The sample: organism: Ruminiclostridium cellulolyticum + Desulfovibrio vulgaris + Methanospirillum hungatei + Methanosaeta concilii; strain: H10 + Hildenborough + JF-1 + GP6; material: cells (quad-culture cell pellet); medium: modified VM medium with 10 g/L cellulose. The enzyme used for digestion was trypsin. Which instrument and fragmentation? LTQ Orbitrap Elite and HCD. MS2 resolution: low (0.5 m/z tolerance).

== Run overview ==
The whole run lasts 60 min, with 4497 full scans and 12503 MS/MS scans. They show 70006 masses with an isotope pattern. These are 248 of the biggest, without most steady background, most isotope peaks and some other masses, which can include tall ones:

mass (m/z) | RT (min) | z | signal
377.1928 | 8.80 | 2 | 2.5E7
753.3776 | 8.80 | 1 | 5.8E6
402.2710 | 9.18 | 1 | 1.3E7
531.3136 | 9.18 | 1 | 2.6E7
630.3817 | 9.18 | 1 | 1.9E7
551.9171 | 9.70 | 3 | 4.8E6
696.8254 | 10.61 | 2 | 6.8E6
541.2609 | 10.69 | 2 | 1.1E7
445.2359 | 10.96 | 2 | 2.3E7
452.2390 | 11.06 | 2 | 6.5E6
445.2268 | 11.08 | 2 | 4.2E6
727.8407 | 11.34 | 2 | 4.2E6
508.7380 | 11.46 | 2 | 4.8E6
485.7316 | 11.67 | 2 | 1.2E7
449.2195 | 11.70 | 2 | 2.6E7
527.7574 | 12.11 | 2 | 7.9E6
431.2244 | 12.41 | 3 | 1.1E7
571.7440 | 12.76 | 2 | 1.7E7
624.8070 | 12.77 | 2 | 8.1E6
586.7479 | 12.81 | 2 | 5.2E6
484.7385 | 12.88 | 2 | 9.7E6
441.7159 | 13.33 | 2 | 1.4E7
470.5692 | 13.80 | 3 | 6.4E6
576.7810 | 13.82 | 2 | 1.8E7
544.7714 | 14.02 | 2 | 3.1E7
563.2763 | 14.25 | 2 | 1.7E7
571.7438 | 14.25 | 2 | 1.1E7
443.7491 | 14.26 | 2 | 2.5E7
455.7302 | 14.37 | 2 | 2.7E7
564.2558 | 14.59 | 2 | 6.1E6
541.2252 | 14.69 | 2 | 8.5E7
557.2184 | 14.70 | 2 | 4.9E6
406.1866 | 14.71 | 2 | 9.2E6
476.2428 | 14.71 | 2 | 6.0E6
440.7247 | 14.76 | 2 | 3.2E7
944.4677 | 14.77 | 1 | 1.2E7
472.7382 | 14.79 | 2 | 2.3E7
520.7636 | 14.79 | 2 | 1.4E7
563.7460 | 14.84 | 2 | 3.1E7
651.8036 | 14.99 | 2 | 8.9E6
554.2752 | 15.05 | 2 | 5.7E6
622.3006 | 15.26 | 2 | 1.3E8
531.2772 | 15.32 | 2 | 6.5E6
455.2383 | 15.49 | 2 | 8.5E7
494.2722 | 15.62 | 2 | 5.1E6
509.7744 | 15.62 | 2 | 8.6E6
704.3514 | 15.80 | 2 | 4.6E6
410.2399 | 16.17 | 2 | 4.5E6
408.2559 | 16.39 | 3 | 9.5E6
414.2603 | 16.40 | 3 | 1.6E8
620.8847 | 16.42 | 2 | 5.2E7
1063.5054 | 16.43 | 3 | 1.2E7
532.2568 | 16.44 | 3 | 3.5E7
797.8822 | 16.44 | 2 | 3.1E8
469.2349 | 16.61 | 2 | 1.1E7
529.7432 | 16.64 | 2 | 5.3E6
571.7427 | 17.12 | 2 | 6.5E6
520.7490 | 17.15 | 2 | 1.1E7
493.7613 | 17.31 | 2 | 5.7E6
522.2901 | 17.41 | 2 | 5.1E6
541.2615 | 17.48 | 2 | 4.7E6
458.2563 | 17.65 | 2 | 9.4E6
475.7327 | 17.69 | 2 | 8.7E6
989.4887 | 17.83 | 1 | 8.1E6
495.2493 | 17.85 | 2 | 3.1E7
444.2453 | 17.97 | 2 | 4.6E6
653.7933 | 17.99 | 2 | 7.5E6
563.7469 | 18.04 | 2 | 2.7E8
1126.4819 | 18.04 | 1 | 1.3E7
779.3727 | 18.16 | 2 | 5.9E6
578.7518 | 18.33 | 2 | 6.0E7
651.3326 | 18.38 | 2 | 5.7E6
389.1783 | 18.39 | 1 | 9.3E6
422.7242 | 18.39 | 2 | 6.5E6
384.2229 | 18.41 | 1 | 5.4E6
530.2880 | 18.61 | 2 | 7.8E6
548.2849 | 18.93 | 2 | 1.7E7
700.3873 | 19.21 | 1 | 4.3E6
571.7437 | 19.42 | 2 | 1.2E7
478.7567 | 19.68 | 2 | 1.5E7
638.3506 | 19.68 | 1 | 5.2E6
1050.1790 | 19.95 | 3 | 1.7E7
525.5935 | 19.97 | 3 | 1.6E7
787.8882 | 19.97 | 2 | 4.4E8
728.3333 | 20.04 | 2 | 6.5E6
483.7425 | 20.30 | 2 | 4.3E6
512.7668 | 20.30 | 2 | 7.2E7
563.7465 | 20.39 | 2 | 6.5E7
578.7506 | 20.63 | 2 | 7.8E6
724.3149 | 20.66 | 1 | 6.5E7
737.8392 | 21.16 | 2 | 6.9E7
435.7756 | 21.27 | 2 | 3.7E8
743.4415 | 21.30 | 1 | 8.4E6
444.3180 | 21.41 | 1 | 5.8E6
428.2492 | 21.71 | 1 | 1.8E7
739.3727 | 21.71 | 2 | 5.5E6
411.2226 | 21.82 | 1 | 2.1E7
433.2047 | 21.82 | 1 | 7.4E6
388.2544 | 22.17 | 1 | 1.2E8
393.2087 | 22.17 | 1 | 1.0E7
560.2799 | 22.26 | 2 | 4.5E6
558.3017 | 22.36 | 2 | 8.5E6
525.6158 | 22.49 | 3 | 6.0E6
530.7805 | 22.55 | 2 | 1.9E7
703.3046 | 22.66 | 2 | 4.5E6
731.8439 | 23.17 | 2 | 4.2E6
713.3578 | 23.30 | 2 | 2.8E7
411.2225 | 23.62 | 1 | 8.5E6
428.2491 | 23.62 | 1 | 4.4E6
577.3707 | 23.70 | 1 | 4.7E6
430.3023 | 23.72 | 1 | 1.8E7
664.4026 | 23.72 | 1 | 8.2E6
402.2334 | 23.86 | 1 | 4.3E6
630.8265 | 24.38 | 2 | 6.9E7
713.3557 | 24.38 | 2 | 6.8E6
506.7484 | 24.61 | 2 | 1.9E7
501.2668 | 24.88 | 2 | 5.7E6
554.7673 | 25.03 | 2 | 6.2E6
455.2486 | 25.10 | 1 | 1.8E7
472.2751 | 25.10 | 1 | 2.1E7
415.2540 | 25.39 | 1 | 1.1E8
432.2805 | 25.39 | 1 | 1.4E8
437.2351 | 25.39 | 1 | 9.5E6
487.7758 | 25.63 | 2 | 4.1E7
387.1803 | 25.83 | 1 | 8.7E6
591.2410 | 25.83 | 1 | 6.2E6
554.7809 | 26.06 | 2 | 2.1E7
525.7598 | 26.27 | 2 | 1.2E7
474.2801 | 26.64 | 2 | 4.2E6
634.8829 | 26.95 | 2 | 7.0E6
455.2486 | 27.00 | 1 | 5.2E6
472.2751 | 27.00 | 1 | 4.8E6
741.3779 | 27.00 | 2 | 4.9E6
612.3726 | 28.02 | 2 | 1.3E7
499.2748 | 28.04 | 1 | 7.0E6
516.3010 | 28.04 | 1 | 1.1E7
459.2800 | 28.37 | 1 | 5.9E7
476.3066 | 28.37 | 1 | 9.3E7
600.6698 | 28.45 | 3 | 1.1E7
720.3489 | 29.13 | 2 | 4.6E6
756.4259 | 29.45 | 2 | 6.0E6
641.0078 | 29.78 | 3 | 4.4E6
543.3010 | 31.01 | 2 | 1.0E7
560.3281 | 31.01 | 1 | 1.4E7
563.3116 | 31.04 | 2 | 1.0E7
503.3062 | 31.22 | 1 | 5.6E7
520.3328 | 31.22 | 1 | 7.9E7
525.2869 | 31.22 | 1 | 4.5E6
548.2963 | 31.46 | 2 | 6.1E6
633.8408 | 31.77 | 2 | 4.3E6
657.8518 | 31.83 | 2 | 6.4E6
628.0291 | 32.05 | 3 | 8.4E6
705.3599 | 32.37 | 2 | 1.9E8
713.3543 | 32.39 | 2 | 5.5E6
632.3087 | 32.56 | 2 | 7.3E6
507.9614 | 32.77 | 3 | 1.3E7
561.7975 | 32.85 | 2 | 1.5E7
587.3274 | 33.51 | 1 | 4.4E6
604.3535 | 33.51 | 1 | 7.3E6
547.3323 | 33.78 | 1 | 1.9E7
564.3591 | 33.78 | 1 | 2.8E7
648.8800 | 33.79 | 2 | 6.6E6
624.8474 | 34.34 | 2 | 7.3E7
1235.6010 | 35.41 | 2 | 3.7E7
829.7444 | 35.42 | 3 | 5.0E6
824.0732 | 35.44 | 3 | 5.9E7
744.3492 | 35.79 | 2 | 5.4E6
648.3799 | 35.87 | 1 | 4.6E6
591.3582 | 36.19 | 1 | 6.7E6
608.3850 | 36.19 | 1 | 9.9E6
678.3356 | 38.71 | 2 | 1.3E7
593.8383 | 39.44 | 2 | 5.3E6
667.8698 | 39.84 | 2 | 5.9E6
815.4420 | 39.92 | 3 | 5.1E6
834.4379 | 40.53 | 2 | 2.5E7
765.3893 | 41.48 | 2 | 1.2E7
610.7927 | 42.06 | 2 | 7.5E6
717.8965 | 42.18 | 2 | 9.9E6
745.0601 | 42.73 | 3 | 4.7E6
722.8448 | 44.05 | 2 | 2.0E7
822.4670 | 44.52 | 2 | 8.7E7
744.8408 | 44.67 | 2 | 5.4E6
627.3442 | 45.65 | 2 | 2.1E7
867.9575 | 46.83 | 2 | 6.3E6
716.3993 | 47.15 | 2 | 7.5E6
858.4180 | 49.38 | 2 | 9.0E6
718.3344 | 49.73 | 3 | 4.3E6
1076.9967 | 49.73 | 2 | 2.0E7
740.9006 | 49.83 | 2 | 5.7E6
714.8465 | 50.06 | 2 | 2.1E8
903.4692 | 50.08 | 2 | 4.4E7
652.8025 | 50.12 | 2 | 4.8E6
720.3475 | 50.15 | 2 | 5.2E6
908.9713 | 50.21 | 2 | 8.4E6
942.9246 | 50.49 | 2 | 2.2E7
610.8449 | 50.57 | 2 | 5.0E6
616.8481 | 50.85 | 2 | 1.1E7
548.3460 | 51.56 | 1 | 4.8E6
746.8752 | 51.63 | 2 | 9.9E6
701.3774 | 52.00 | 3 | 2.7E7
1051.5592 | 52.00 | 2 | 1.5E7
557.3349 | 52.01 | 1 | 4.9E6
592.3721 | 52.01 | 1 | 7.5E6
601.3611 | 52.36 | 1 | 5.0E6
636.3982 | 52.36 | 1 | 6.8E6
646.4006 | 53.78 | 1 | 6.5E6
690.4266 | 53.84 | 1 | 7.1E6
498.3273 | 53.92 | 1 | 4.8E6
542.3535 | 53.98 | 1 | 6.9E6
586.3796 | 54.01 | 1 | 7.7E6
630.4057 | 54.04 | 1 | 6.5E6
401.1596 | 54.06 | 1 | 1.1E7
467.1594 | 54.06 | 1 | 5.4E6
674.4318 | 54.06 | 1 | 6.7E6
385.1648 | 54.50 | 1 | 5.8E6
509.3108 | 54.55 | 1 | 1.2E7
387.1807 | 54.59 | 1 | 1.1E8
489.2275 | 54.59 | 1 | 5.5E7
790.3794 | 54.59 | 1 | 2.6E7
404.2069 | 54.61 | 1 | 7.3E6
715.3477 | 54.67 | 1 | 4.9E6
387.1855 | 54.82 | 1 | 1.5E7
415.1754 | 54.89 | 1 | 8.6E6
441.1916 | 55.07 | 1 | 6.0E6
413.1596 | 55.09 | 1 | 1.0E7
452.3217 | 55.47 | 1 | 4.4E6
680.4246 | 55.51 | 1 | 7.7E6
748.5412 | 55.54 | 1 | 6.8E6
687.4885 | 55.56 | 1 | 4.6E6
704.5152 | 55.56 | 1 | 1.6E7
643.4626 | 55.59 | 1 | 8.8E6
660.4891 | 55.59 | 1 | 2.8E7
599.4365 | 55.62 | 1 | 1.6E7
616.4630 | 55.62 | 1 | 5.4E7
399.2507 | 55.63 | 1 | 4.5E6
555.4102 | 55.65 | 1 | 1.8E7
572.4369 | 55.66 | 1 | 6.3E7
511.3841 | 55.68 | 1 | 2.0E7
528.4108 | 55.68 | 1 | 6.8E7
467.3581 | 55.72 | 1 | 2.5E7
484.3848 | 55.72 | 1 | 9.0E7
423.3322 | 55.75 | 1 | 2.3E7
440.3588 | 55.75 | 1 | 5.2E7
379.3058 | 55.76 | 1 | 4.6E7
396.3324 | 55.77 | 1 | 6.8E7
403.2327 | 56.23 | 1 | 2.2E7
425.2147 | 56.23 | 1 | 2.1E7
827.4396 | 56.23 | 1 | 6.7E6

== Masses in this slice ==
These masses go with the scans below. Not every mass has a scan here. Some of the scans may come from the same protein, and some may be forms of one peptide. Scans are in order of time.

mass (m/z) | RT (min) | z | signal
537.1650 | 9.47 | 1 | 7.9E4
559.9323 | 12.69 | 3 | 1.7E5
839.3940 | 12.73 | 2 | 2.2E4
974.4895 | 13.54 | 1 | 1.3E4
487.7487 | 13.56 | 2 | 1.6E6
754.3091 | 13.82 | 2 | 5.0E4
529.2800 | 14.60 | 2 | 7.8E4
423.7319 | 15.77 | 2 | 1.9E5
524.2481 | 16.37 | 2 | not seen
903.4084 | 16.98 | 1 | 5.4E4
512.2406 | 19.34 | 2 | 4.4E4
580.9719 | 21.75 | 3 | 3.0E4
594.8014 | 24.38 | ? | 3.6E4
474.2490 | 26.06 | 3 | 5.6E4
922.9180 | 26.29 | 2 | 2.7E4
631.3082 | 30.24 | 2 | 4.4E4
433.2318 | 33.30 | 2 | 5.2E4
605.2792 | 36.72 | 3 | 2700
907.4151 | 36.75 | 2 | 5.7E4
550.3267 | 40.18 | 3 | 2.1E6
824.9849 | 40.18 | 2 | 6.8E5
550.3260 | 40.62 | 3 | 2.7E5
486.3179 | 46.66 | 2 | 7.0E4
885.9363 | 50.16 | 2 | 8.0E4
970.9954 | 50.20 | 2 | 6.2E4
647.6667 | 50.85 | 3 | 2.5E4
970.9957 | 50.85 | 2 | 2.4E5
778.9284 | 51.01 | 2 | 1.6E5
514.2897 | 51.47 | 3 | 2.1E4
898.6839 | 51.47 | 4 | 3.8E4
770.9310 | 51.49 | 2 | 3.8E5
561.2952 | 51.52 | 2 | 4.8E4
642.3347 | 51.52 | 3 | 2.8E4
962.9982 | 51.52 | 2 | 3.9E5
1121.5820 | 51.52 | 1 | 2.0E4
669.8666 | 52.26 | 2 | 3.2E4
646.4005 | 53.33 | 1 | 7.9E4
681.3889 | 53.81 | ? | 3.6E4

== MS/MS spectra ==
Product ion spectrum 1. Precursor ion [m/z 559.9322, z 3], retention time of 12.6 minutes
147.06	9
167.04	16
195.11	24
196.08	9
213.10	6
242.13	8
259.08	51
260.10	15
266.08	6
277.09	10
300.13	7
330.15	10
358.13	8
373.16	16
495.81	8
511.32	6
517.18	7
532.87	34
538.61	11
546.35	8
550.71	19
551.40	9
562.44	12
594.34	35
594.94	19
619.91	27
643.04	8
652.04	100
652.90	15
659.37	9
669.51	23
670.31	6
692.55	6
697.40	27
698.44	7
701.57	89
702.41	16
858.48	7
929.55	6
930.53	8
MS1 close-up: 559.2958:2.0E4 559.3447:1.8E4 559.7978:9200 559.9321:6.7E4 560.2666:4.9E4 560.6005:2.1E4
Marked peaks:
y1: 147.06
y3: 373.16
y6: 697.40
y10++: 550.71
y11++: 594.34
y12++: 652.04
y13++: 701.57
y14+++: 517.18
b2: 277.09
y12-H2O++: 643.04
b3-H2O: 358.13
b2-H2O or y2-NH3: 259.08
y6 13C: 698.44
Leading candidate: EM(ox)VDSGM(ox)AKPLNPEK (prob. 0.99)
Protein: Phosphoenolpyruvate carboxykinase [GTP] (pckG, B8I519)

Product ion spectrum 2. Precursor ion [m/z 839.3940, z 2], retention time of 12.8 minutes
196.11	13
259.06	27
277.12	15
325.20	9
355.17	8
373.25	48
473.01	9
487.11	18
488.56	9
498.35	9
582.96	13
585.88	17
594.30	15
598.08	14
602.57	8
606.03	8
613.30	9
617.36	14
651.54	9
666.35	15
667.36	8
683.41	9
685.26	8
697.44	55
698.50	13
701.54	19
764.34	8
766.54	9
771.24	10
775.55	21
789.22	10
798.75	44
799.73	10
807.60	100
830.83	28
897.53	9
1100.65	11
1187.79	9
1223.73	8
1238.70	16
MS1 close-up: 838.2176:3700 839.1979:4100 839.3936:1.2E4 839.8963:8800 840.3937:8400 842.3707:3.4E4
The same neutral mass as scan 1, in a different charge state and at about the same time. Shared peaks include that scan's b2, y3, y6, y11++ and y13++.
Marked peaks:
y3: 373.25
y6: 697.44
y10: 1100.65
y11: 1187.79
y11++: 594.30
y13++: 701.54
b2: 277.12
y3-H2O: 355.17
b2-H2O: 259.06
b6-H2O: 617.36
b7-H2O: 764.34
y6 13C: 698.50
Leading candidate: EM(ox)VDSGM(ox)AKPLNPEK (prob. 0.99)
Protein: Phosphoenolpyruvate carboxykinase [GTP] (pckG, B8I519)

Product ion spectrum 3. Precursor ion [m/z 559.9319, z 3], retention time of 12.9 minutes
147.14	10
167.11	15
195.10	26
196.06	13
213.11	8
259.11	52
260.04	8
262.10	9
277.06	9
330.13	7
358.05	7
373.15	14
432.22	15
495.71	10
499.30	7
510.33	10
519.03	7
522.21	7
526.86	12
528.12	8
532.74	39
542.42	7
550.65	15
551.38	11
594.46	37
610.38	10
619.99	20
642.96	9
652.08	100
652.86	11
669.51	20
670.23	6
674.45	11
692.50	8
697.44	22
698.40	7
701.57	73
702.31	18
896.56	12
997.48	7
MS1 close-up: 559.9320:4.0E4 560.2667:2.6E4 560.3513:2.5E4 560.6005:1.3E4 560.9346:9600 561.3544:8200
The same neutral mass as scan 2, in a different charge state and at about the same time. The peaks in common include scan 2's b2, y3, y6, y11++ and y13++.
Marked peaks:
y1: 147.14
y3: 373.15
y6: 697.44
y8: 896.56
y9++: 522.21
y10++: 550.65
y11++: 594.46
y12++: 652.08
y13++: 701.57
b2: 277.06
b13++: 702.31
y12-H2O++: 642.96
b3-H2O: 358.05
b2-H2O or y2-NH3: 259.11
y6 13C: 698.40
Leading candidate: EM(ox)VDSGM(ox)AKPLNPEK (prob. 0.99)
Protein: Phosphoenolpyruvate carboxykinase [GTP] (pckG, B8I519)

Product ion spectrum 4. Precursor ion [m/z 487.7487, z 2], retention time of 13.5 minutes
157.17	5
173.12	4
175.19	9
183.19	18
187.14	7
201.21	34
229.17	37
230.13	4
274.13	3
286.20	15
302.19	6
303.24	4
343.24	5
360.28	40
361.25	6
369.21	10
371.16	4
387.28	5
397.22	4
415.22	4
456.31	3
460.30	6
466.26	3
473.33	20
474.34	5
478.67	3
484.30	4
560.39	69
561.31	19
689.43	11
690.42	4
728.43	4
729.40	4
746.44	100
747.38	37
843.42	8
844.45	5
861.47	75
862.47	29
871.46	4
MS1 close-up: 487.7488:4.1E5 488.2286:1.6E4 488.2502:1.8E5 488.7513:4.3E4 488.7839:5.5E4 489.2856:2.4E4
Marked peaks:
y1: 175.19
y2: 303.24
y3: 360.28
y4: 473.33
y5: 560.39
y6: 689.43
y7: 746.44
y8: 861.47
b2: 229.17
b3: 286.20
b4: 415.22
y1-H2O: 157.17
y3-NH3: 343.24
y4-NH3: 456.31
y7-H2O: 728.43
y8-H2O: 843.42
b4-H2O: 397.22
b5-H2O: 484.30
a2: 201.21
a4: 387.28
y3 13C: 361.25
y5 13C: 561.31
y6 13C: 690.42
y7 13C: 747.38
y8 13C: 862.47
Leading candidate: LDGESIGQR (prob. 0.99)
Protein: DUF4015 domain-containing protein (Ccel_2402, B8I5J6)

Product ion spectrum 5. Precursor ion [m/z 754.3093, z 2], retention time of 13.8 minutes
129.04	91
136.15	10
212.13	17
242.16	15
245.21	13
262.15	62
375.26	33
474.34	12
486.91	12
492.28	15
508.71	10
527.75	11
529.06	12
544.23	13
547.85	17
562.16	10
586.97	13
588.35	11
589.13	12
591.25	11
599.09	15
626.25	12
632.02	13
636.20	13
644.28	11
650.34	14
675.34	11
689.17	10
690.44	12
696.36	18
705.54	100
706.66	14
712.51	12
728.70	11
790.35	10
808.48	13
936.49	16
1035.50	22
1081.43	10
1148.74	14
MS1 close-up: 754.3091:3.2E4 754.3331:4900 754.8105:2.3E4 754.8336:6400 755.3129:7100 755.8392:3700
Marked peaks: no ion series assigned
Leading candidate: unassigned

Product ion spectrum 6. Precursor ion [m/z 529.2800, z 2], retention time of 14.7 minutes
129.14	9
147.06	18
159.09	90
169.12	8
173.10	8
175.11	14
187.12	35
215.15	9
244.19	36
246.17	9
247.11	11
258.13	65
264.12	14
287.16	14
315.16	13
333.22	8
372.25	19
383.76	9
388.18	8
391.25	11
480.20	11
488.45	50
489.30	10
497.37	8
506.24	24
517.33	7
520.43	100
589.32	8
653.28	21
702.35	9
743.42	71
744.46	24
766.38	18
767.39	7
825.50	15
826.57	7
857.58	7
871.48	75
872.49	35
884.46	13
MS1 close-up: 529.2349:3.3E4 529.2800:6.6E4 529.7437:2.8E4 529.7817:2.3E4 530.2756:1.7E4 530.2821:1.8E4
Marked peaks:
y1: 147.06
y3: 333.22
y7: 743.42
y7++: 372.25
y9: 871.48
b2: 187.12
b3: 244.19
b4: 315.16
y1-H2O: 129.14
b2-H2O: 169.12
a2: 159.09
a4: 287.16
a6: 497.37
y2-H2O or y5-H2O++: 258.13
precursor-H2O++: 520.43
y7 13C: 744.46
y9 13C: 872.49
Leading candidate: SVGAPLAEGEK (prob. 0.99)
Protein: Phosphoenolpyruvate carboxykinase [GTP] (pckG, B8I519)

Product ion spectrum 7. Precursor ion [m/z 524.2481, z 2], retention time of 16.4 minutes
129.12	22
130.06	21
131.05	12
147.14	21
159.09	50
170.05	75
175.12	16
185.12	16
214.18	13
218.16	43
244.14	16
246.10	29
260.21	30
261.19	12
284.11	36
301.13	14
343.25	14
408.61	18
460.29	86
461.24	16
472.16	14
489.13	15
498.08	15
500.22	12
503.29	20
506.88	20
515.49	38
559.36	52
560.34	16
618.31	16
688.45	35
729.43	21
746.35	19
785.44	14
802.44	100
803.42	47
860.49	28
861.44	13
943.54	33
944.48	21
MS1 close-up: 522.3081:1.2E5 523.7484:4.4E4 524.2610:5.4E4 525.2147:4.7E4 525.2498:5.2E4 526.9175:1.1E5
Marked peaks:
y1: 175.12
y4: 460.29
y5: 559.36
y6: 688.45
y7: 802.44
b2: 246.10
b4: 489.13
y7-NH3: 785.44
b3-NH3: 343.25
b4-NH3: 472.16
a2: 218.16
precursor-H2O++: 515.49
y4 13C: 461.24
y5 13C: 560.34
y7 13C: 803.42
Leading candidate: NMNEVGIDR (prob. 0.95)
Protein: Amidohydrolase 2 (Ccel_0547, B8I6N7)

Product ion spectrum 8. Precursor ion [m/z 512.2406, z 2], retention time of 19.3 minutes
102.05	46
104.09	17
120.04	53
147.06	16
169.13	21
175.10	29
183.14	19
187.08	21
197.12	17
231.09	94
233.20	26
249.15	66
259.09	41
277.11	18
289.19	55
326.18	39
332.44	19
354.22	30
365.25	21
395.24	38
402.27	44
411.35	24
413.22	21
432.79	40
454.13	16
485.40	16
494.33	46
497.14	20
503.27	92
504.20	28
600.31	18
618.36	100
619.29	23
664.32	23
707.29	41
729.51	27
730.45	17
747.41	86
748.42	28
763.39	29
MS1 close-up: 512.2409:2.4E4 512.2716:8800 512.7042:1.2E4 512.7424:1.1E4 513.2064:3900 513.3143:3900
Marked peaks:
y1: 175.10
y2: 289.19
y3: 402.27
y5: 618.36
y6: 747.41
b2: 277.11
y5-H2O: 600.31
b2-H2O: 259.09
a1: 102.05
a2: 249.15
immonium F: 120.04
y5 13C: 619.29
y6 13C: 748.42
Leading candidate: EFEDTLNR (prob. 0.99)
Protein: Glycogen synthase (glgA, B8I393)

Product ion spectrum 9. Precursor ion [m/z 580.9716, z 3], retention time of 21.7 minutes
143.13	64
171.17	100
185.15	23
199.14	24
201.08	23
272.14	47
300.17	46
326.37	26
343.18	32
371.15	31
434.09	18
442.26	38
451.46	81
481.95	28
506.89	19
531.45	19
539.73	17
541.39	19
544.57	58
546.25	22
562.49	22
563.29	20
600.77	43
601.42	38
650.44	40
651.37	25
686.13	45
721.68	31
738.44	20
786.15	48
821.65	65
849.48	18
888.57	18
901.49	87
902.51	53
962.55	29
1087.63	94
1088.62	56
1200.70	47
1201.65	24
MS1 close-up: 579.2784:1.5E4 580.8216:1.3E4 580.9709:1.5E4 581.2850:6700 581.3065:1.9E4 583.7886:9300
Marked peaks:
y8: 901.49
y8++: 451.46
y10: 1087.63
y10++: 544.57
y11: 1200.70
y11++: 600.77
y12++: 650.44
y12+++: 434.09
y13++: 686.13
y14++: 721.68
y15++: 786.15
y16++: 821.65
b2: 171.17
b3: 300.17
b4: 371.15
b5: 442.26
b6: 541.39
y9-H2O++: 506.89
a2: 143.13
a3: 272.14
y8 13C: 902.51
y10 13C: 1088.62
y11 13C: 1201.65
Leading candidate: VAEAAVIGEPDEVKGEK (prob. 0.99)
Protein: Acetate--CoA ligase (acsA, F4C0Q1, Methanothrix soehngenii)

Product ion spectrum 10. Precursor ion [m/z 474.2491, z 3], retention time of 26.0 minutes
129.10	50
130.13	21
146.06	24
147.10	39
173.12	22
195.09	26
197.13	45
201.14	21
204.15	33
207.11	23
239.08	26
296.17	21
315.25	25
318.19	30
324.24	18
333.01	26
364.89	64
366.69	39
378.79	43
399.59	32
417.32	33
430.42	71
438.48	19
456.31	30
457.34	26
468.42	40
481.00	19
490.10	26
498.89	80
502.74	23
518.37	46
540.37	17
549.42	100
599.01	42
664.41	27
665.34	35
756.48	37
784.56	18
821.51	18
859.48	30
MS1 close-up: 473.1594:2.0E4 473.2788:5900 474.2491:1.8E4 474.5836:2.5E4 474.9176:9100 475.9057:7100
Marked peaks:
y1: 147.10
y2: 204.15
y3: 318.19
y4: 417.32
y5: 518.37
y6: 665.34
y8: 859.48
y8++: 430.42
y9++: 498.89
y10++: 549.42
y10+++: 366.69
y11++: 599.01
y11+++: 399.59
b3: 324.24
b7: 756.48
b7++: 378.79
b9++: 502.74
y1-H2O: 129.10
y10-H2O++: 540.37
b2-H2O: 207.11
a2: 197.13
a3 or b8-H2O+++: 296.17
y9+++ or y6++: 333.01
precursor-H2O+++: 468.42
Leading candidate: (pyro)-QLVTHGHFTVNGK (prob. 0.99)
Protein: Small ribosomal subunit protein uS4 (rpsD, B8I807)

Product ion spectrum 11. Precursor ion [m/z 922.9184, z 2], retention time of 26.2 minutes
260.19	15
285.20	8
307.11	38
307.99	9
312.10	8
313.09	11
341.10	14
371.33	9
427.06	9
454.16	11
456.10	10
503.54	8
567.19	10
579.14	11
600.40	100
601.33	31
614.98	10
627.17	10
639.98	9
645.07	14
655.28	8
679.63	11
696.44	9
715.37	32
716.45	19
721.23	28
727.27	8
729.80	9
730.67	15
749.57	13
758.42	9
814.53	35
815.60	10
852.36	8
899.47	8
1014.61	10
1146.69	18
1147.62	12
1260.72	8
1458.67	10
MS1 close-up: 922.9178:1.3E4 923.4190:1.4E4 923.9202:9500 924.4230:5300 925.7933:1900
Marked peaks:
y2: 260.19
y5: 600.40
y6: 715.37
y7: 814.53
y9: 1146.69
y10: 1260.72
y12: 1458.67
y12++: 729.80
y13++: 758.42
y3-H2O: 371.33
y13-H2O++: 749.57
b3-H2O: 312.10
b3-NH3: 313.09
b6-H2O: 567.19
y5 13C: 601.33
y6 13C: 716.45
y7 13C: 815.60
y9 13C: 1147.62
Leading candidate: EEAGPTNNW(diox)VDPNELK (prob. 0.85)
Protein: Phosphoenolpyruvate carboxykinase [GTP] (pckG, B8I519)

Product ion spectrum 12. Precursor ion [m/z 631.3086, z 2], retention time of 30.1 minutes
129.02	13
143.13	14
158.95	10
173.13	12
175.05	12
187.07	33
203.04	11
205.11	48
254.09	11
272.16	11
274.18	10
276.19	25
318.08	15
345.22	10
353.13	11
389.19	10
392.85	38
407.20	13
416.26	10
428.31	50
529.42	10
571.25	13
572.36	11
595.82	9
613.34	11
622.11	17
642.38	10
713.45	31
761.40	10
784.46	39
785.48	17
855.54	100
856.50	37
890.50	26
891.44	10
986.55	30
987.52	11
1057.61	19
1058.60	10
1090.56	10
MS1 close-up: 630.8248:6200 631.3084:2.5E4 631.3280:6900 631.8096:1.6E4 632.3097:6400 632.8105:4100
Marked peaks:
y2: 205.11
y3: 276.19
y4: 407.20
b5: 571.25
b6: 642.38
b7: 713.45
b8: 784.46
b8++: 392.85
b9: 855.54
b9++: 428.31
b10: 986.55
b11: 1057.61
b11++: 529.42
y4-H2O: 389.19
b8 13C: 785.48
b9 13C: 856.50
b10 13C: 987.52
b11 13C: 1058.60
Leading candidate: KEAEIAAAAMADA (prob. 0.99)
Protein: A-type ATP synthase subunit D (atpD, F4BZ00, Methanothrix soehngenii)

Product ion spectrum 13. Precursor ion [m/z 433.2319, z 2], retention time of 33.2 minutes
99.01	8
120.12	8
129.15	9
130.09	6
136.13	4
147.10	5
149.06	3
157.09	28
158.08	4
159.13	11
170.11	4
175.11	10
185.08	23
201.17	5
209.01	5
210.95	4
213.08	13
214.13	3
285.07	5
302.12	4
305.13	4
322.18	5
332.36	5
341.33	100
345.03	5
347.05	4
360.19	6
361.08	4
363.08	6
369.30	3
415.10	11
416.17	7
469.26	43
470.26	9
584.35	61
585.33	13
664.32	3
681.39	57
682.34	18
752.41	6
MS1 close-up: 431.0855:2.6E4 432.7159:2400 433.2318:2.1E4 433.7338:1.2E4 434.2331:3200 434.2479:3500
Marked peaks:
y1: 175.11
y2: 322.18
y3: 469.26
y4: 584.35
y5: 681.39
y5++: 341.33
y6: 752.41
b2: 185.08
y2-NH3: 305.13
y5-NH3: 664.32
a4: 369.30
a2 or y1-H2O: 157.09
immonium F: 120.12
y3 13C: 470.26
y4 13C: 585.33
y5 13C: 682.34
Leading candidate: LAPDFFR (prob. 0.99)
Protein: N-acetylglucosaminyldiphosphoundecaprenol N-acetyl-beta-D-mannosaminyltransferase (Ccel_2921, B8I8B5)

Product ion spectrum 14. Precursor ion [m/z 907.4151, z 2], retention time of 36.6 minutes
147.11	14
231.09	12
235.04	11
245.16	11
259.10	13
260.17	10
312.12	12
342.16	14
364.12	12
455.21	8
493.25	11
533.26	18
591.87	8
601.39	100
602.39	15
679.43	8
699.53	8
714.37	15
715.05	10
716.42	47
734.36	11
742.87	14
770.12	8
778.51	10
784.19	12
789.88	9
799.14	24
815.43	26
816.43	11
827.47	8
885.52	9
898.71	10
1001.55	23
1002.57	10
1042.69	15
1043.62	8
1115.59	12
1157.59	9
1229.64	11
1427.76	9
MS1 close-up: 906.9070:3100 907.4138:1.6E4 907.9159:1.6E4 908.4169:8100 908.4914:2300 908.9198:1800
Compared with scan 11, the neutral mass is about 31.01 Da lighter. Moved by the same mass, divided by the ion's charge: that scan's y9 to 1115.59, y10 to 1229.64, y12 to 1427.76, y12++ to 714.37, y13++ to 742.87.
Marked peaks:
y1: 147.11
y5: 601.39
y6: 716.42
y7: 815.43
y8: 1001.55
y9: 1115.59
y10: 1229.64
y12: 1427.76
y12++: 714.37
y13++: 742.87
y14++: 778.51
b2: 259.10
b3-H2O: 312.12
a2: 231.09
precursor-H2O++: 898.71
y5 13C: 602.39
y7 13C: 816.43
y8 13C: 1002.57
Leading candidate: EEAGPTNNWVDPN(deam)ELK (prob. 0.90)
Protein: Phosphoenolpyruvate carboxykinase [GTP] (pckG, B8I519)

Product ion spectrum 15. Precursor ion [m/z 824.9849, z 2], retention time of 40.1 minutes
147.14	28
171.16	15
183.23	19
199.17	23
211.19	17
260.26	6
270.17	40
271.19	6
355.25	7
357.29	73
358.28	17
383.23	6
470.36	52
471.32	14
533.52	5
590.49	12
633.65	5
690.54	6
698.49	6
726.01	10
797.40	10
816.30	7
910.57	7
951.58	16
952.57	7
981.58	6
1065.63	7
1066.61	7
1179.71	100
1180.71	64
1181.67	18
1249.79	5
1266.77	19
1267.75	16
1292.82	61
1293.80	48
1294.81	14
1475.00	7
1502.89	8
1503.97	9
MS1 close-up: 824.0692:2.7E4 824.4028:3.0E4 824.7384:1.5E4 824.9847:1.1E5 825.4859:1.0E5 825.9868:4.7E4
Marked peaks:
y1: 147.14
y2: 260.26
y3: 357.29
y4: 470.36
y6: 698.49
y11: 1266.77
y13++: 726.01
b2: 199.17
b3: 270.17
b4: 383.23
b9: 951.58
b11: 1179.71
b11++: 590.49
b12: 1292.82
b14: 1502.89
y11-NH3: 1249.79
b6-H2O: 533.52
a2: 171.16
a4: 355.25
a14: 1475.00
y3 13C: 358.28
y4 13C: 471.32
b9 13C: 952.57
b11 13C: 1180.71
y11 13C: 1267.75
b12 13C: 1293.80
b14 13C: 1503.97
Leading candidate: VVALPAREDIDLPIK (prob. 0.99)
Protein: Small ribosomal subunit protein uS4 (rpsD, B8I807)

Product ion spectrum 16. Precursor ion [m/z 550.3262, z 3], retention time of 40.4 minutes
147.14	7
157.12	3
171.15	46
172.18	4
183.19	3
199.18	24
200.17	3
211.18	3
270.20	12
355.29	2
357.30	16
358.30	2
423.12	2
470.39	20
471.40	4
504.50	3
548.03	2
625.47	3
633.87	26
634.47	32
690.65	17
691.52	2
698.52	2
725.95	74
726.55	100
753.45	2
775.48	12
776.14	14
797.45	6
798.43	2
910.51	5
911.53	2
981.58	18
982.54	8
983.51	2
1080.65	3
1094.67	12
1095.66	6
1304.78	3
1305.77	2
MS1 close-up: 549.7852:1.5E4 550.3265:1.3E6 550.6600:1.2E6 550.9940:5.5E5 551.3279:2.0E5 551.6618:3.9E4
The same neutral mass as scan 15, at another charge and at about the same time. Recurring here: that scan's b2, b3, y1, y3, y4, y6 and y13++.
Marked peaks:
y1: 147.14
y3: 357.30
y4: 470.39
y6: 698.52
y11++: 633.87
y11+++: 423.12
y12++: 690.65
y13++: 725.95
y14++: 775.48
b2: 199.18
b3: 270.20
y9-H2O: 1080.65
a2: 171.15
y3 13C: 358.30
y4 13C: 471.40
Leading candidate: VVALPAREDIDLPIK (prob. 0.99)
Protein: Small ribosomal subunit protein uS4 (rpsD, B8I807)

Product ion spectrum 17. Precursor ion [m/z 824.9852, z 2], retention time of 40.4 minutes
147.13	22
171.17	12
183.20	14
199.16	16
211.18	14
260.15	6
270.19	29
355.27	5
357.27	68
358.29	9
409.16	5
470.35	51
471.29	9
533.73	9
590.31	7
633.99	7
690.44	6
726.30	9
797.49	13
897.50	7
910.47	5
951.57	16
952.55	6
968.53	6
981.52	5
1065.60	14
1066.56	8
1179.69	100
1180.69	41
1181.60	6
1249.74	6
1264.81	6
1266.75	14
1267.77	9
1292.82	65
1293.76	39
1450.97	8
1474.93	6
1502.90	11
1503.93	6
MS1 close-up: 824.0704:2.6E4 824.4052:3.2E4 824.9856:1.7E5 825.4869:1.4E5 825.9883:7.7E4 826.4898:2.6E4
The same precursor as scan 15 and at about the same time. Recurring here: that scan's b12, b14, y1, y2, y3, y4, y11 and y13++.
Marked peaks:
y1: 147.13
y2: 260.15
y3: 357.27
y4: 470.35
y11: 1266.75
y11++: 633.99
y13: 1450.97
y13++: 726.30
b2: 199.16
b3: 270.19
b9: 951.57
b11: 1179.69
b11++: 590.31
b12: 1292.82
b14: 1502.90
y11-NH3: 1249.74
a2: 171.17
a4: 355.27
a12: 1264.81
a14: 1474.93
y3 13C: 358.29
y4 13C: 471.29
b9 13C: 952.55
b11 13C: 1180.69
y11 13C: 1267.77
b12 13C: 1293.76
b14 13C: 1503.93
Leading candidate: VVALPAREDIDLPIK (prob. 0.99)
Protein: Small ribosomal subunit protein uS4 (rpsD, B8I807)

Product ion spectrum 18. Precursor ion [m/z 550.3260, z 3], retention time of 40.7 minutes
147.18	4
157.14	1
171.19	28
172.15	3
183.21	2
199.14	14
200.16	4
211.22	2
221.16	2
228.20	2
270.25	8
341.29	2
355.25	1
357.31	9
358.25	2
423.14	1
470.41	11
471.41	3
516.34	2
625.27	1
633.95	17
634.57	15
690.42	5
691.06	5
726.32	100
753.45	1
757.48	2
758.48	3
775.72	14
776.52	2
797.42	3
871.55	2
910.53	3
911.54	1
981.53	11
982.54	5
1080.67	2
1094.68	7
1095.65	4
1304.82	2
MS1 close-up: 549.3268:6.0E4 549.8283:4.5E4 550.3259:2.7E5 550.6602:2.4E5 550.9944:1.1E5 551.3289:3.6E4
The same neutral mass as scan 17, at another charge and at about the same time. Shared peaks include scan 17's b2, b3, y1, y3, y4, y11++ and y13++.
Marked peaks:
y1: 147.18
y3: 357.31
y4: 470.41
y11++: 633.95
y13++: 726.32
y14++: 775.72
b2: 199.14
b3: 270.25
a2: 171.19
y3 13C: 358.25
y4 13C: 471.41
Leading candidate: VVALPAREDIDLPIK (prob. 0.99)
Protein: Small ribosomal subunit protein uS4 (rpsD, B8I807)

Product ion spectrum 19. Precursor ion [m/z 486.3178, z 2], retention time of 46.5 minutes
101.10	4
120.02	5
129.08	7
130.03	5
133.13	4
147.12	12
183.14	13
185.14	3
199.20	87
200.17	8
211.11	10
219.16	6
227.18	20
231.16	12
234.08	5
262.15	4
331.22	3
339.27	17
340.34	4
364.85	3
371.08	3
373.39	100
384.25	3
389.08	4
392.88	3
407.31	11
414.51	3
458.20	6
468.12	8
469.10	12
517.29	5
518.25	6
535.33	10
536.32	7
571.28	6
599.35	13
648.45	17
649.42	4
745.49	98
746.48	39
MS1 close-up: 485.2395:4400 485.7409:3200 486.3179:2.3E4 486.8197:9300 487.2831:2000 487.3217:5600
Marked peaks:
y1: 147.12
y3: 407.31
y4: 535.33
y5: 648.45
y6: 745.49
y6++: 373.39
b2: 227.18
y1-H2O: 129.08
y4-H2O: 517.29
y4-NH3: 518.25
a2: 199.20
immonium F: 120.02
y5 13C: 649.42
y6 13C: 746.48
Leading candidate: IIPLQFLK (prob. 0.90)
Protein: Saccharopine dehydrogenase (Ccel_1128, B8HZY6)

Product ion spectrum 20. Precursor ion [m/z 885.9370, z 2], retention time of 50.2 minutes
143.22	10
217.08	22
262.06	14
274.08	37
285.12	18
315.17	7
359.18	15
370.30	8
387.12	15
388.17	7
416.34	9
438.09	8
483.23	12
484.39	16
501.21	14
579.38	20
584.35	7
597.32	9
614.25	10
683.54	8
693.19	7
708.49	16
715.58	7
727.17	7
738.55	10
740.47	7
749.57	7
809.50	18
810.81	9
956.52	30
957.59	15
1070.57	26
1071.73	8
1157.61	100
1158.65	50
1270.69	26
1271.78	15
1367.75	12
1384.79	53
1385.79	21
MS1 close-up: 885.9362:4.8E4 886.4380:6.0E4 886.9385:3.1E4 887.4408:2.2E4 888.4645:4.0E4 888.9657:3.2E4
Marked peaks:
y3: 416.34
y4: 579.38
y5: 708.49
y6: 809.50
y7: 956.52
y8: 1070.57
y9: 1157.61
y10: 1270.69
y11: 1384.79
y11++: 693.19
y12++: 749.57
b2: 217.08
b3: 274.08
b4: 387.12
b5: 501.21
b6: 614.25
y2-H2O: 285.12
y11-NH3: 1367.75
y12-H2O++: 740.47
b4-NH3: 370.30
b5-H2O: 483.23
b5-NH3: 484.39
b6-NH3: 597.32
b7-H2O: 683.54
a4: 359.18
y7 13C: 957.59
y8 13C: 1071.73
y9 13C: 1158.65
y10 13C: 1271.78
y11 13C: 1385.79
Leading candidate: SEGINISNFTEYIQR (prob. 0.99)
Protein: Rhs element Vgr protein (Ccel_1509, B8I235)

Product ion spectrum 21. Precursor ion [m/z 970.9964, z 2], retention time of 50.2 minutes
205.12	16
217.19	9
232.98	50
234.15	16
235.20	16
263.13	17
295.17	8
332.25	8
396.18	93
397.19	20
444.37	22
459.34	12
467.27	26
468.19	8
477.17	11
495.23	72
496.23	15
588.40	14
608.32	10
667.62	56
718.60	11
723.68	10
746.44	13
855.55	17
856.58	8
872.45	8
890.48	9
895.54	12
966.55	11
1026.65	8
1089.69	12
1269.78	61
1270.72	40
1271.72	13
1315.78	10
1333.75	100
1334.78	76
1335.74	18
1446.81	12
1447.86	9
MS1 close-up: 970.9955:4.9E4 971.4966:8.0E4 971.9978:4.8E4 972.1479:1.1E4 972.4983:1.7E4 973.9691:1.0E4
Marked peaks:
y2: 234.15
y4: 444.37
y6: 588.40
y9: 855.55
y11: 1089.69
y13: 1333.75
y13++: 667.62
y14: 1446.81
b2: 232.98
b3: 396.18
b4: 495.23
b5: 608.32
y2-NH3: 217.19
y13-H2O: 1315.78
b4-H2O: 477.17
a2: 205.12
a4: 467.27
b3 13C: 397.19
b4 13C: 496.23
y9 13C: 856.58
y13 13C: 1334.78
y14 13C: 1447.86
Leading candidate: TMYVIPFSM(ox)GPIGSPISK (prob. 0.99)
Protein: Phosphoenolpyruvate carboxykinase [GTP] (pckG, B8I519)

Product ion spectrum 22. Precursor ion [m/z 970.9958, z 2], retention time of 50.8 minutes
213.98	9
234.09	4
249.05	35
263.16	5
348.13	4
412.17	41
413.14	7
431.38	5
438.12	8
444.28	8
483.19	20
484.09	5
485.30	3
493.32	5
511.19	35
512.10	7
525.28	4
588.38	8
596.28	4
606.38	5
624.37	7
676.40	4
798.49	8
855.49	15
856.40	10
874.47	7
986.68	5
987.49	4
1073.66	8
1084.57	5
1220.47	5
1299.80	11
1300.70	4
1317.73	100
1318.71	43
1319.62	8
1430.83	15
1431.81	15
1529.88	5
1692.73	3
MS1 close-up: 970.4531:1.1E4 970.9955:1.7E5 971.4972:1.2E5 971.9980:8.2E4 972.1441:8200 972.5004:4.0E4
The same precursor as scan 21. A modification may sit on another residue here, which would move the fragments between the two sites. The peaks in common include that scan's y2, y4, y6 and y9.
Marked peaks:
y2: 234.09
y4: 444.28
y6: 588.38
y8: 798.49
y9: 855.49
y10: 986.68
y11: 1073.66
y13: 1317.73
y14: 1430.83
y15: 1529.88
b2: 249.05
b3: 412.17
b4: 511.19
b5: 624.37
y13-H2O: 1299.80
b4-H2O: 493.32
b5-H2O: 606.38
a4: 483.19
a5: 596.28
b3 13C: 413.14
b4 13C: 512.10
y9 13C: 856.40
y10 13C: 987.49
y13 13C: 1318.71
y14 13C: 1431.81
Leading candidate: TM(ox)YVIPFSMGPIGSPISK (prob. 0.99)
Protein: Phosphoenolpyruvate carboxykinase [GTP] (pckG, B8I519)

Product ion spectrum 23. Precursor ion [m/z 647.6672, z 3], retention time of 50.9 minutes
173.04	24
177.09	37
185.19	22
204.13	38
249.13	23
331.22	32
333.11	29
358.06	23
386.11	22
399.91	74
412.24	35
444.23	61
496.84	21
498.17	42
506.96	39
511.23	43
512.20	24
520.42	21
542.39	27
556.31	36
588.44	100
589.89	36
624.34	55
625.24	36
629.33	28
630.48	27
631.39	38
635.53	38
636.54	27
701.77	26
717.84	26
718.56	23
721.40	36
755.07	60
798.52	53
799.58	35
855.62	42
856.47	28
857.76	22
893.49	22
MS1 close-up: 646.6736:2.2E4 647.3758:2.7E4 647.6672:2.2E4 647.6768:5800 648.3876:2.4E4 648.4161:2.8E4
The same neutral mass as scan 21, in a different charge state. A modification may sit on another residue here, which would move the fragments between the two sites. Recurring here: that scan's y4, y6 and y9.
Marked peaks:
y4: 444.23
y6: 588.44
y8: 798.52
y8++: 399.91
y9: 855.62
b2: 249.13
b3: 412.24
b4: 511.23
b5: 624.34
b6: 721.40
y8 13C: 799.58
y9 13C: 856.47
Leading candidate: TM(ox)YVIPFSMGPIGSPISK (prob. 0.99)
Protein: Phosphoenolpyruvate carboxykinase [GTP] (pckG, B8I519)

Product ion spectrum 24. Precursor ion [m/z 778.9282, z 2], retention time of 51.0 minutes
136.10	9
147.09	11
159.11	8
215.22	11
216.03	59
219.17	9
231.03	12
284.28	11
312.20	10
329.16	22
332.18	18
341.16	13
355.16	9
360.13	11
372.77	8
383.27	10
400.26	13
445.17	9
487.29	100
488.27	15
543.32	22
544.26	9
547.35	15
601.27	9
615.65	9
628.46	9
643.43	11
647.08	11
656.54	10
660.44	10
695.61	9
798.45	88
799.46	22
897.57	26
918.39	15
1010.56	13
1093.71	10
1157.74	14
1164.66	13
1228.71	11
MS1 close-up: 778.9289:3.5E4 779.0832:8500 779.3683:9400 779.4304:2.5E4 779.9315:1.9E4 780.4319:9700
Marked peaks:
y1: 147.09
y4: 487.29
y7: 798.45
y8: 897.57
y9: 1010.56
y10: 1157.74
y11: 1228.71
b2: 216.03
b3: 329.16
b4: 400.26
b5: 547.35
b6: 660.44
b3-NH3: 312.20
b4-NH3: 383.27
b6-NH3: 643.43
immonium W: 159.11
y4 13C: 488.27
y7 13C: 799.46
Leading candidate: TNLAM(ox)LVPTIPGWK (prob. 0.99)
Protein: Phosphoenolpyruvate carboxykinase [GTP] (pckG, B8I519)

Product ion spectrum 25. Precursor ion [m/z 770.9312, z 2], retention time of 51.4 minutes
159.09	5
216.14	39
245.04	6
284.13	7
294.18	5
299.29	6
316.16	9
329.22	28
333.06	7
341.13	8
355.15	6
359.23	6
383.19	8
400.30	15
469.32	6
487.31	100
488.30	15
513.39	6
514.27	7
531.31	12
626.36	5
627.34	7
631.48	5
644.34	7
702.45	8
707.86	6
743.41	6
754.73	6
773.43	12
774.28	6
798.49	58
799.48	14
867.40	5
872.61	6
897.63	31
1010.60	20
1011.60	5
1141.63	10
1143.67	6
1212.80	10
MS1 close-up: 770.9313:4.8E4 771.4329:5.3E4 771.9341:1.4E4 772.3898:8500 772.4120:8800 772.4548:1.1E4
Relative to scan 24, the neutral mass is about 15.99 Da lighter. Recurring here: scan 24's b2, b3, b4, y4, y7, y8 and y9. Moved by the same mass: scan 24's b5 to 531.31, b6 to 644.34, y10 to 1141.63, y11 to 1212.80.
Marked peaks:
y4: 487.31
y7: 798.49
y8: 897.63
y9: 1010.60
y10: 1141.63
y11: 1212.80
b2: 216.14
b3: 329.22
b4: 400.30
b5: 531.31
b6: 644.34
b7: 743.41
y2-NH3: 316.16
y4-H2O: 469.32
b4-NH3: 383.19
b5-H2O: 513.39
b5-NH3: 514.27
b6-H2O: 626.36
b6-NH3: 627.34
immonium W: 159.09
y4 13C: 488.30
y7 13C: 799.48
y9 13C: 1011.60
Leading candidate: TNLAMLVPTIPGWK (prob. 0.99)
Protein: Phosphoenolpyruvate carboxykinase [GTP] (pckG, B8I519)

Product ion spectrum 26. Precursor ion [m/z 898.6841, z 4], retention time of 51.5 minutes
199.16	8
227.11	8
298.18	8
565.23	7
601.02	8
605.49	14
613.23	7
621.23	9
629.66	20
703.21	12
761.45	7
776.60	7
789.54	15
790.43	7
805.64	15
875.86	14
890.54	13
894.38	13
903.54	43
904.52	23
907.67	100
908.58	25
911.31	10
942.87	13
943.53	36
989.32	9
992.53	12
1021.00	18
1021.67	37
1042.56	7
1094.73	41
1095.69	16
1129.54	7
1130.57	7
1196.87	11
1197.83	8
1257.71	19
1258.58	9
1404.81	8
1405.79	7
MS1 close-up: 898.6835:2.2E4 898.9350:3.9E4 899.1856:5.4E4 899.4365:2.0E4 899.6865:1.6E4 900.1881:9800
Marked peaks:
y5: 613.23
y9: 1042.56
y17++: 907.67
y18++: 942.87
y19++: 992.53
y20++: 1021.00
y21++: 1094.73
y23++: 1196.87
b7: 789.54
b8: 903.54
b10: 1129.54
b10++: 565.23
b11++: 601.02
b12: 1257.71
b12++: 629.66
b13: 1404.81
b13++: 703.21
b14++: 776.60
a7: 761.45
b5 or y17+++: 605.49
precursor-H2O++++: 894.38
b7 13C: 790.43
b8 13C: 904.52
b12 13C: 1258.58
b13 13C: 1405.79
Leading candidate: DGRLYAINPEAGFFGVAPGTSLDSNPNAM(ox)HSIEK (prob. 0.90)
Protein: Phosphoenolpyruvate carboxykinase [GTP] (pckG, B8I519)

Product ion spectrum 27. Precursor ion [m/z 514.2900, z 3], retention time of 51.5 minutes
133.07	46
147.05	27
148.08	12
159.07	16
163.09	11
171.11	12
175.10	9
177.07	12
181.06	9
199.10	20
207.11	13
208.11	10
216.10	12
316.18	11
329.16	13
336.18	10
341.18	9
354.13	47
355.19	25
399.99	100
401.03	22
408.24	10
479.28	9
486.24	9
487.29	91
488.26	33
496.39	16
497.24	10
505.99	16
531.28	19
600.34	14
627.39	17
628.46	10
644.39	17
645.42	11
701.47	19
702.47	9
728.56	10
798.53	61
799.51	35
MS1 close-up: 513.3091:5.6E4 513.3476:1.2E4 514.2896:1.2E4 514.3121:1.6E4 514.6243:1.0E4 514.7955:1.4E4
The same neutral mass as scan 25, in a different charge state and at about the same time. Recurring here: that scan's b2, b3, b5, b6, y4 and y7.
Marked peaks:
y1: 147.05
y4: 487.29
y5: 600.34
y6: 701.47
y7: 798.53
y7++: 399.99
y9++: 505.99
b2: 216.10
b3: 329.16
b5: 531.28
b6: 644.39
y2-NH3: 316.18
b2-NH3: 199.10
immonium W: 159.07
y4 13C: 488.26
y6 13C: 702.47
y7 13C: 799.51
Leading candidate: TNLAMLVPTIPGWK (prob. 0.99)
Protein: Phosphoenolpyruvate carboxykinase [GTP] (pckG, B8I519)

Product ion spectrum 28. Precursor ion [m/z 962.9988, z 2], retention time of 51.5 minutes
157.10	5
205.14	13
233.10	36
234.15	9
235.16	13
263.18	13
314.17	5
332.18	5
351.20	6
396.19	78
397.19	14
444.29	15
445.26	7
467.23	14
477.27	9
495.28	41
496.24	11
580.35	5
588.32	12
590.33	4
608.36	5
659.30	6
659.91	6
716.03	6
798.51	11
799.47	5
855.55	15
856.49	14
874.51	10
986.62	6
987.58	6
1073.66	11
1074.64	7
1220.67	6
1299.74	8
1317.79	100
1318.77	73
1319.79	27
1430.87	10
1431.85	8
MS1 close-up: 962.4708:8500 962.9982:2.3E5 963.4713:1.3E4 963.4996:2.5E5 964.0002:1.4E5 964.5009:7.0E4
Relative to scan 22, this peptide measures about 15.99 Da lighter. Shared peaks include scan 22's y4, y6, y8, y9, y10, y11, y13 and y14. Moved by the same mass: that scan's b2 to 233.10, b3 to 396.19, b4 to 495.28, b5 to 608.36.
Marked peaks:
y2: 234.15
y4: 444.29
y6: 588.32
y8: 798.51
y9: 855.55
y10: 986.62
y11: 1073.66
y12: 1220.67
y13: 1317.79
y13++: 659.30
y14: 1430.87
y14++: 716.03
b2: 233.10
b3: 396.19
b4: 495.28
b5: 608.36
y13-H2O: 1299.74
b4-H2O: 477.27
b5-H2O: 590.33
a2: 205.14
a4: 467.23
a5: 580.35
b3 13C: 397.19
b4 13C: 496.24
y8 13C: 799.47
y11 13C: 1074.64
y13 13C: 1318.77
y14 13C: 1431.85
Leading candidate: TMYVIPFSMGPIGSPISK (prob. 0.99)
Protein: Phosphoenolpyruvate carboxykinase [GTP] (pckG, B8I519)

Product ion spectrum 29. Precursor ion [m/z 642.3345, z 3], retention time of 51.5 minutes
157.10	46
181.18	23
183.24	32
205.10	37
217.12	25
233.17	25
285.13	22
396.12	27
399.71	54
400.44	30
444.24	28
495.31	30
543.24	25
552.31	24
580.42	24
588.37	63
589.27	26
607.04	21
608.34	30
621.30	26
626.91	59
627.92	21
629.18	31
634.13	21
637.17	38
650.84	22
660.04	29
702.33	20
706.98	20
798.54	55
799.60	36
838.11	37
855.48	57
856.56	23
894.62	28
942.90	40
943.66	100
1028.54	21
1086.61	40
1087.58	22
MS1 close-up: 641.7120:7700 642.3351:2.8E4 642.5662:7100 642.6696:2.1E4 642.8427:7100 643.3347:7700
The same neutral mass as scan 28, in a different charge state and at about the same time. Shared peaks include that scan's b2, b3, b4, b5, y4, y6, y8 and y9.
Marked peaks:
y4: 444.24
y6: 588.37
y8: 798.54
y8++: 399.71
y9: 855.48
b2: 233.17
b3: 396.12
b4: 495.31
b5: 608.34
y2-NH3: 217.12
y14-H2O++: 706.98
a2: 205.10
a5: 580.42
y13-NH3++ or y13-H2O++: 650.84
y6 13C: 589.27
y8 13C: 799.60
y9 13C: 856.56
Leading candidate: TMYVIPFSMGPIGSPISK (prob. 0.90)
Protein: Phosphoenolpyruvate carboxykinase [GTP] (pckG, B8I519)

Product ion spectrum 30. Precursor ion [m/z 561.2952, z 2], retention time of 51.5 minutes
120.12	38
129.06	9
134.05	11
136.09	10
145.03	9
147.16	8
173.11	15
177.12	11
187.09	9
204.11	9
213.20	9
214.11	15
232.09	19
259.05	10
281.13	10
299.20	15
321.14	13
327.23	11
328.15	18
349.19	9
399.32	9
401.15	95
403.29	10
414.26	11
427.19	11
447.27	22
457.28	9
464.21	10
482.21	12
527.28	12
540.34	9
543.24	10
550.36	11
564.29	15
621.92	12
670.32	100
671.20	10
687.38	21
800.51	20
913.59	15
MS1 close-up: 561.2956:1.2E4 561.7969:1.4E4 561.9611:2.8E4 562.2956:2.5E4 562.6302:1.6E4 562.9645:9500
Marked peaks:
y1: 134.05
y2: 281.13
y5: 482.21
b2: 129.06
b5: 414.26
b6: 527.28
y5-H2O: 464.21
a3: 214.11
immonium F: 120.12
Leading candidate: AGITALLGSGFD (prob. 0.99)
Protein: Saccharopine dehydrogenase (Ccel_1128, B8HZY6)

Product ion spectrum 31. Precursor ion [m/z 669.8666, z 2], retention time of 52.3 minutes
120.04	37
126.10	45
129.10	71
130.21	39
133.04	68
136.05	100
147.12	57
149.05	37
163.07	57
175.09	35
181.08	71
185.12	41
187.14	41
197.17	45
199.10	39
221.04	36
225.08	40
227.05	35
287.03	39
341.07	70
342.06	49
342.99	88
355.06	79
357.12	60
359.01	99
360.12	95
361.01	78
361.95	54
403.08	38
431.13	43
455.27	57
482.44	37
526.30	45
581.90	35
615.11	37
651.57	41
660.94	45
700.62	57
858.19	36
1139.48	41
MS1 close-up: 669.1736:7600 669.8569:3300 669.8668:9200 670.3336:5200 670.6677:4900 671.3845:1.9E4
Marked peaks:
y1: 147.12
y6: 700.62
b2: 225.08
b4: 455.27
b5: 526.30
y1-H2O: 129.10
a2: 197.17
precursor-H2O++: 660.94
Leading candidate: (pyro)-QLDDALAQLIQK (prob. 0.90)
Protein: Type III secretion system protein, IpaC family, putative (DVUA0111, Q72WH8, Nitratidesulfovibrio vulgaris)

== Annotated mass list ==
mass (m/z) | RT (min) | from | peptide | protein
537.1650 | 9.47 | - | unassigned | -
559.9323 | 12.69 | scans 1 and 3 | EM(ox)VDSGM(ox)AKPLNPEK | pckG
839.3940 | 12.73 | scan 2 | EM(ox)VDSGM(ox)AKPLNPEK | pckG
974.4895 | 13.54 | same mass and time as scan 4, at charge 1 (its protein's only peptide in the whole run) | LDGESIGQR | DUF4015 domain-containing protein (B8I5J6) (rests on one peptide)
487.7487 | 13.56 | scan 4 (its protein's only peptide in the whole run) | LDGESIGQR | DUF4015 domain-containing protein (B8I5J6) (rests on one peptide)
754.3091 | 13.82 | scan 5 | unassigned | -
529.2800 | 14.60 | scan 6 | SVGAPLAEGEK | pckG
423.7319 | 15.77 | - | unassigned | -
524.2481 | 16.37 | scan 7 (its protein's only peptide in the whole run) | NMNEVGIDR | Amidohydrolase 2 (B8I6N7) (rests on one peptide)
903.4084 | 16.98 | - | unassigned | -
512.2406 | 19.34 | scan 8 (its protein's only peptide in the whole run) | EFEDTLNR | glgA (rests on one peptide)
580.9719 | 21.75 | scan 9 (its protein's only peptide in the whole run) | VAEAAVIGEPDEVKGEK | acsA (rests on one peptide)
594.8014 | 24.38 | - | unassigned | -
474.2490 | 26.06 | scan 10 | (pyro)-QLVTHGHFTVNGK | rpsD
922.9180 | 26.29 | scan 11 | EEAGPTNNW(diox)VDPNELK | pckG
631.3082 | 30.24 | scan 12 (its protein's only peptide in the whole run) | KEAEIAAAAMADA | atpD (rests on one peptide)
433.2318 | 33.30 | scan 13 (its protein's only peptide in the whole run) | LAPDFFR | N-acetylglucosaminyldiphosphoundecaprenol N-acetyl-beta-D-mannosaminyltransferase (B8I8B5) (rests on one peptide)
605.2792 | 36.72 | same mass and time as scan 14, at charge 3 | EEAGPTNNWVDPN(deam)ELK | pckG
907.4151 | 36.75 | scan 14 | EEAGPTNNWVDPN(deam)ELK | pckG
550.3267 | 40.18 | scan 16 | VVALPAREDIDLPIK | rpsD
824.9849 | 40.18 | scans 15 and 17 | VVALPAREDIDLPIK | rpsD
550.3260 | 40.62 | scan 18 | VVALPAREDIDLPIK | rpsD
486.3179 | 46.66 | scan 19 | IIPLQFLK | Saccharopine dehydrogenase (B8HZY6)
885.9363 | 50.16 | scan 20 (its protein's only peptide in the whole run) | SEGINISNFTEYIQR | Rhs element Vgr protein (B8I235) (rests on one peptide)
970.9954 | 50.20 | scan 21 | TMYVIPFSM(ox)GPIGSPISK | pckG
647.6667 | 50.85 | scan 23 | TM(ox)YVIPFSMGPIGSPISK | pckG
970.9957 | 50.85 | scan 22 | TM(ox)YVIPFSMGPIGSPISK | pckG
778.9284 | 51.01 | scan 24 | TNLAM(ox)LVPTIPGWK | pckG
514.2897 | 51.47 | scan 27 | TNLAMLVPTIPGWK | pckG
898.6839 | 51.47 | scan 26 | DGRLYAINPEAGFFGVAPGTSLDSNPNAM(ox)HSIEK | pckG
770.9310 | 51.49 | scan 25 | TNLAMLVPTIPGWK | pckG
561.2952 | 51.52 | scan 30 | AGITALLGSGFD | Saccharopine dehydrogenase (B8HZY6)
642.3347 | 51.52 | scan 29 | TMYVIPFSMGPIGSPISK | pckG
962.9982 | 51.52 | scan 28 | TMYVIPFSMGPIGSPISK | pckG
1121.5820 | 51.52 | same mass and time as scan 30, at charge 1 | AGITALLGSGFD | Saccharopine dehydrogenase (B8HZY6)
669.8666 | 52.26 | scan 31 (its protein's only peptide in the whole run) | (pyro)-QLDDALAQLIQK | Type III secretion system protein, IpaC family, putative (Q72WH8) (rests on one peptide)
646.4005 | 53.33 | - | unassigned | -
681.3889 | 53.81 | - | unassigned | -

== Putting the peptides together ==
- Scans 1, 2, 3, 6, 11, 14, 21, 22, 23, 24, 25, 26, 27, 28 and 29: 6 peptides of Phosphoenolpyruvate carboxykinase [GTP] (pckG, B8I519). These scans cover residues 39-53, 82-97, 112-129, 169-179, 265-278 and 294-327 of its 597 residues.
- Scans 10, 15, 16, 17 and 18: 2 peptides of Small ribosomal subunit protein uS4 (rpsD, B8I807). These scans cover residues 118-130 and 184-198 of its 208 residues.
- Scans 19 and 30: 2 peptides of Saccharopine dehydrogenase (Ccel_1128, B8HZY6). These scans cover residues 131-142 and 281-288 of its 399 residues.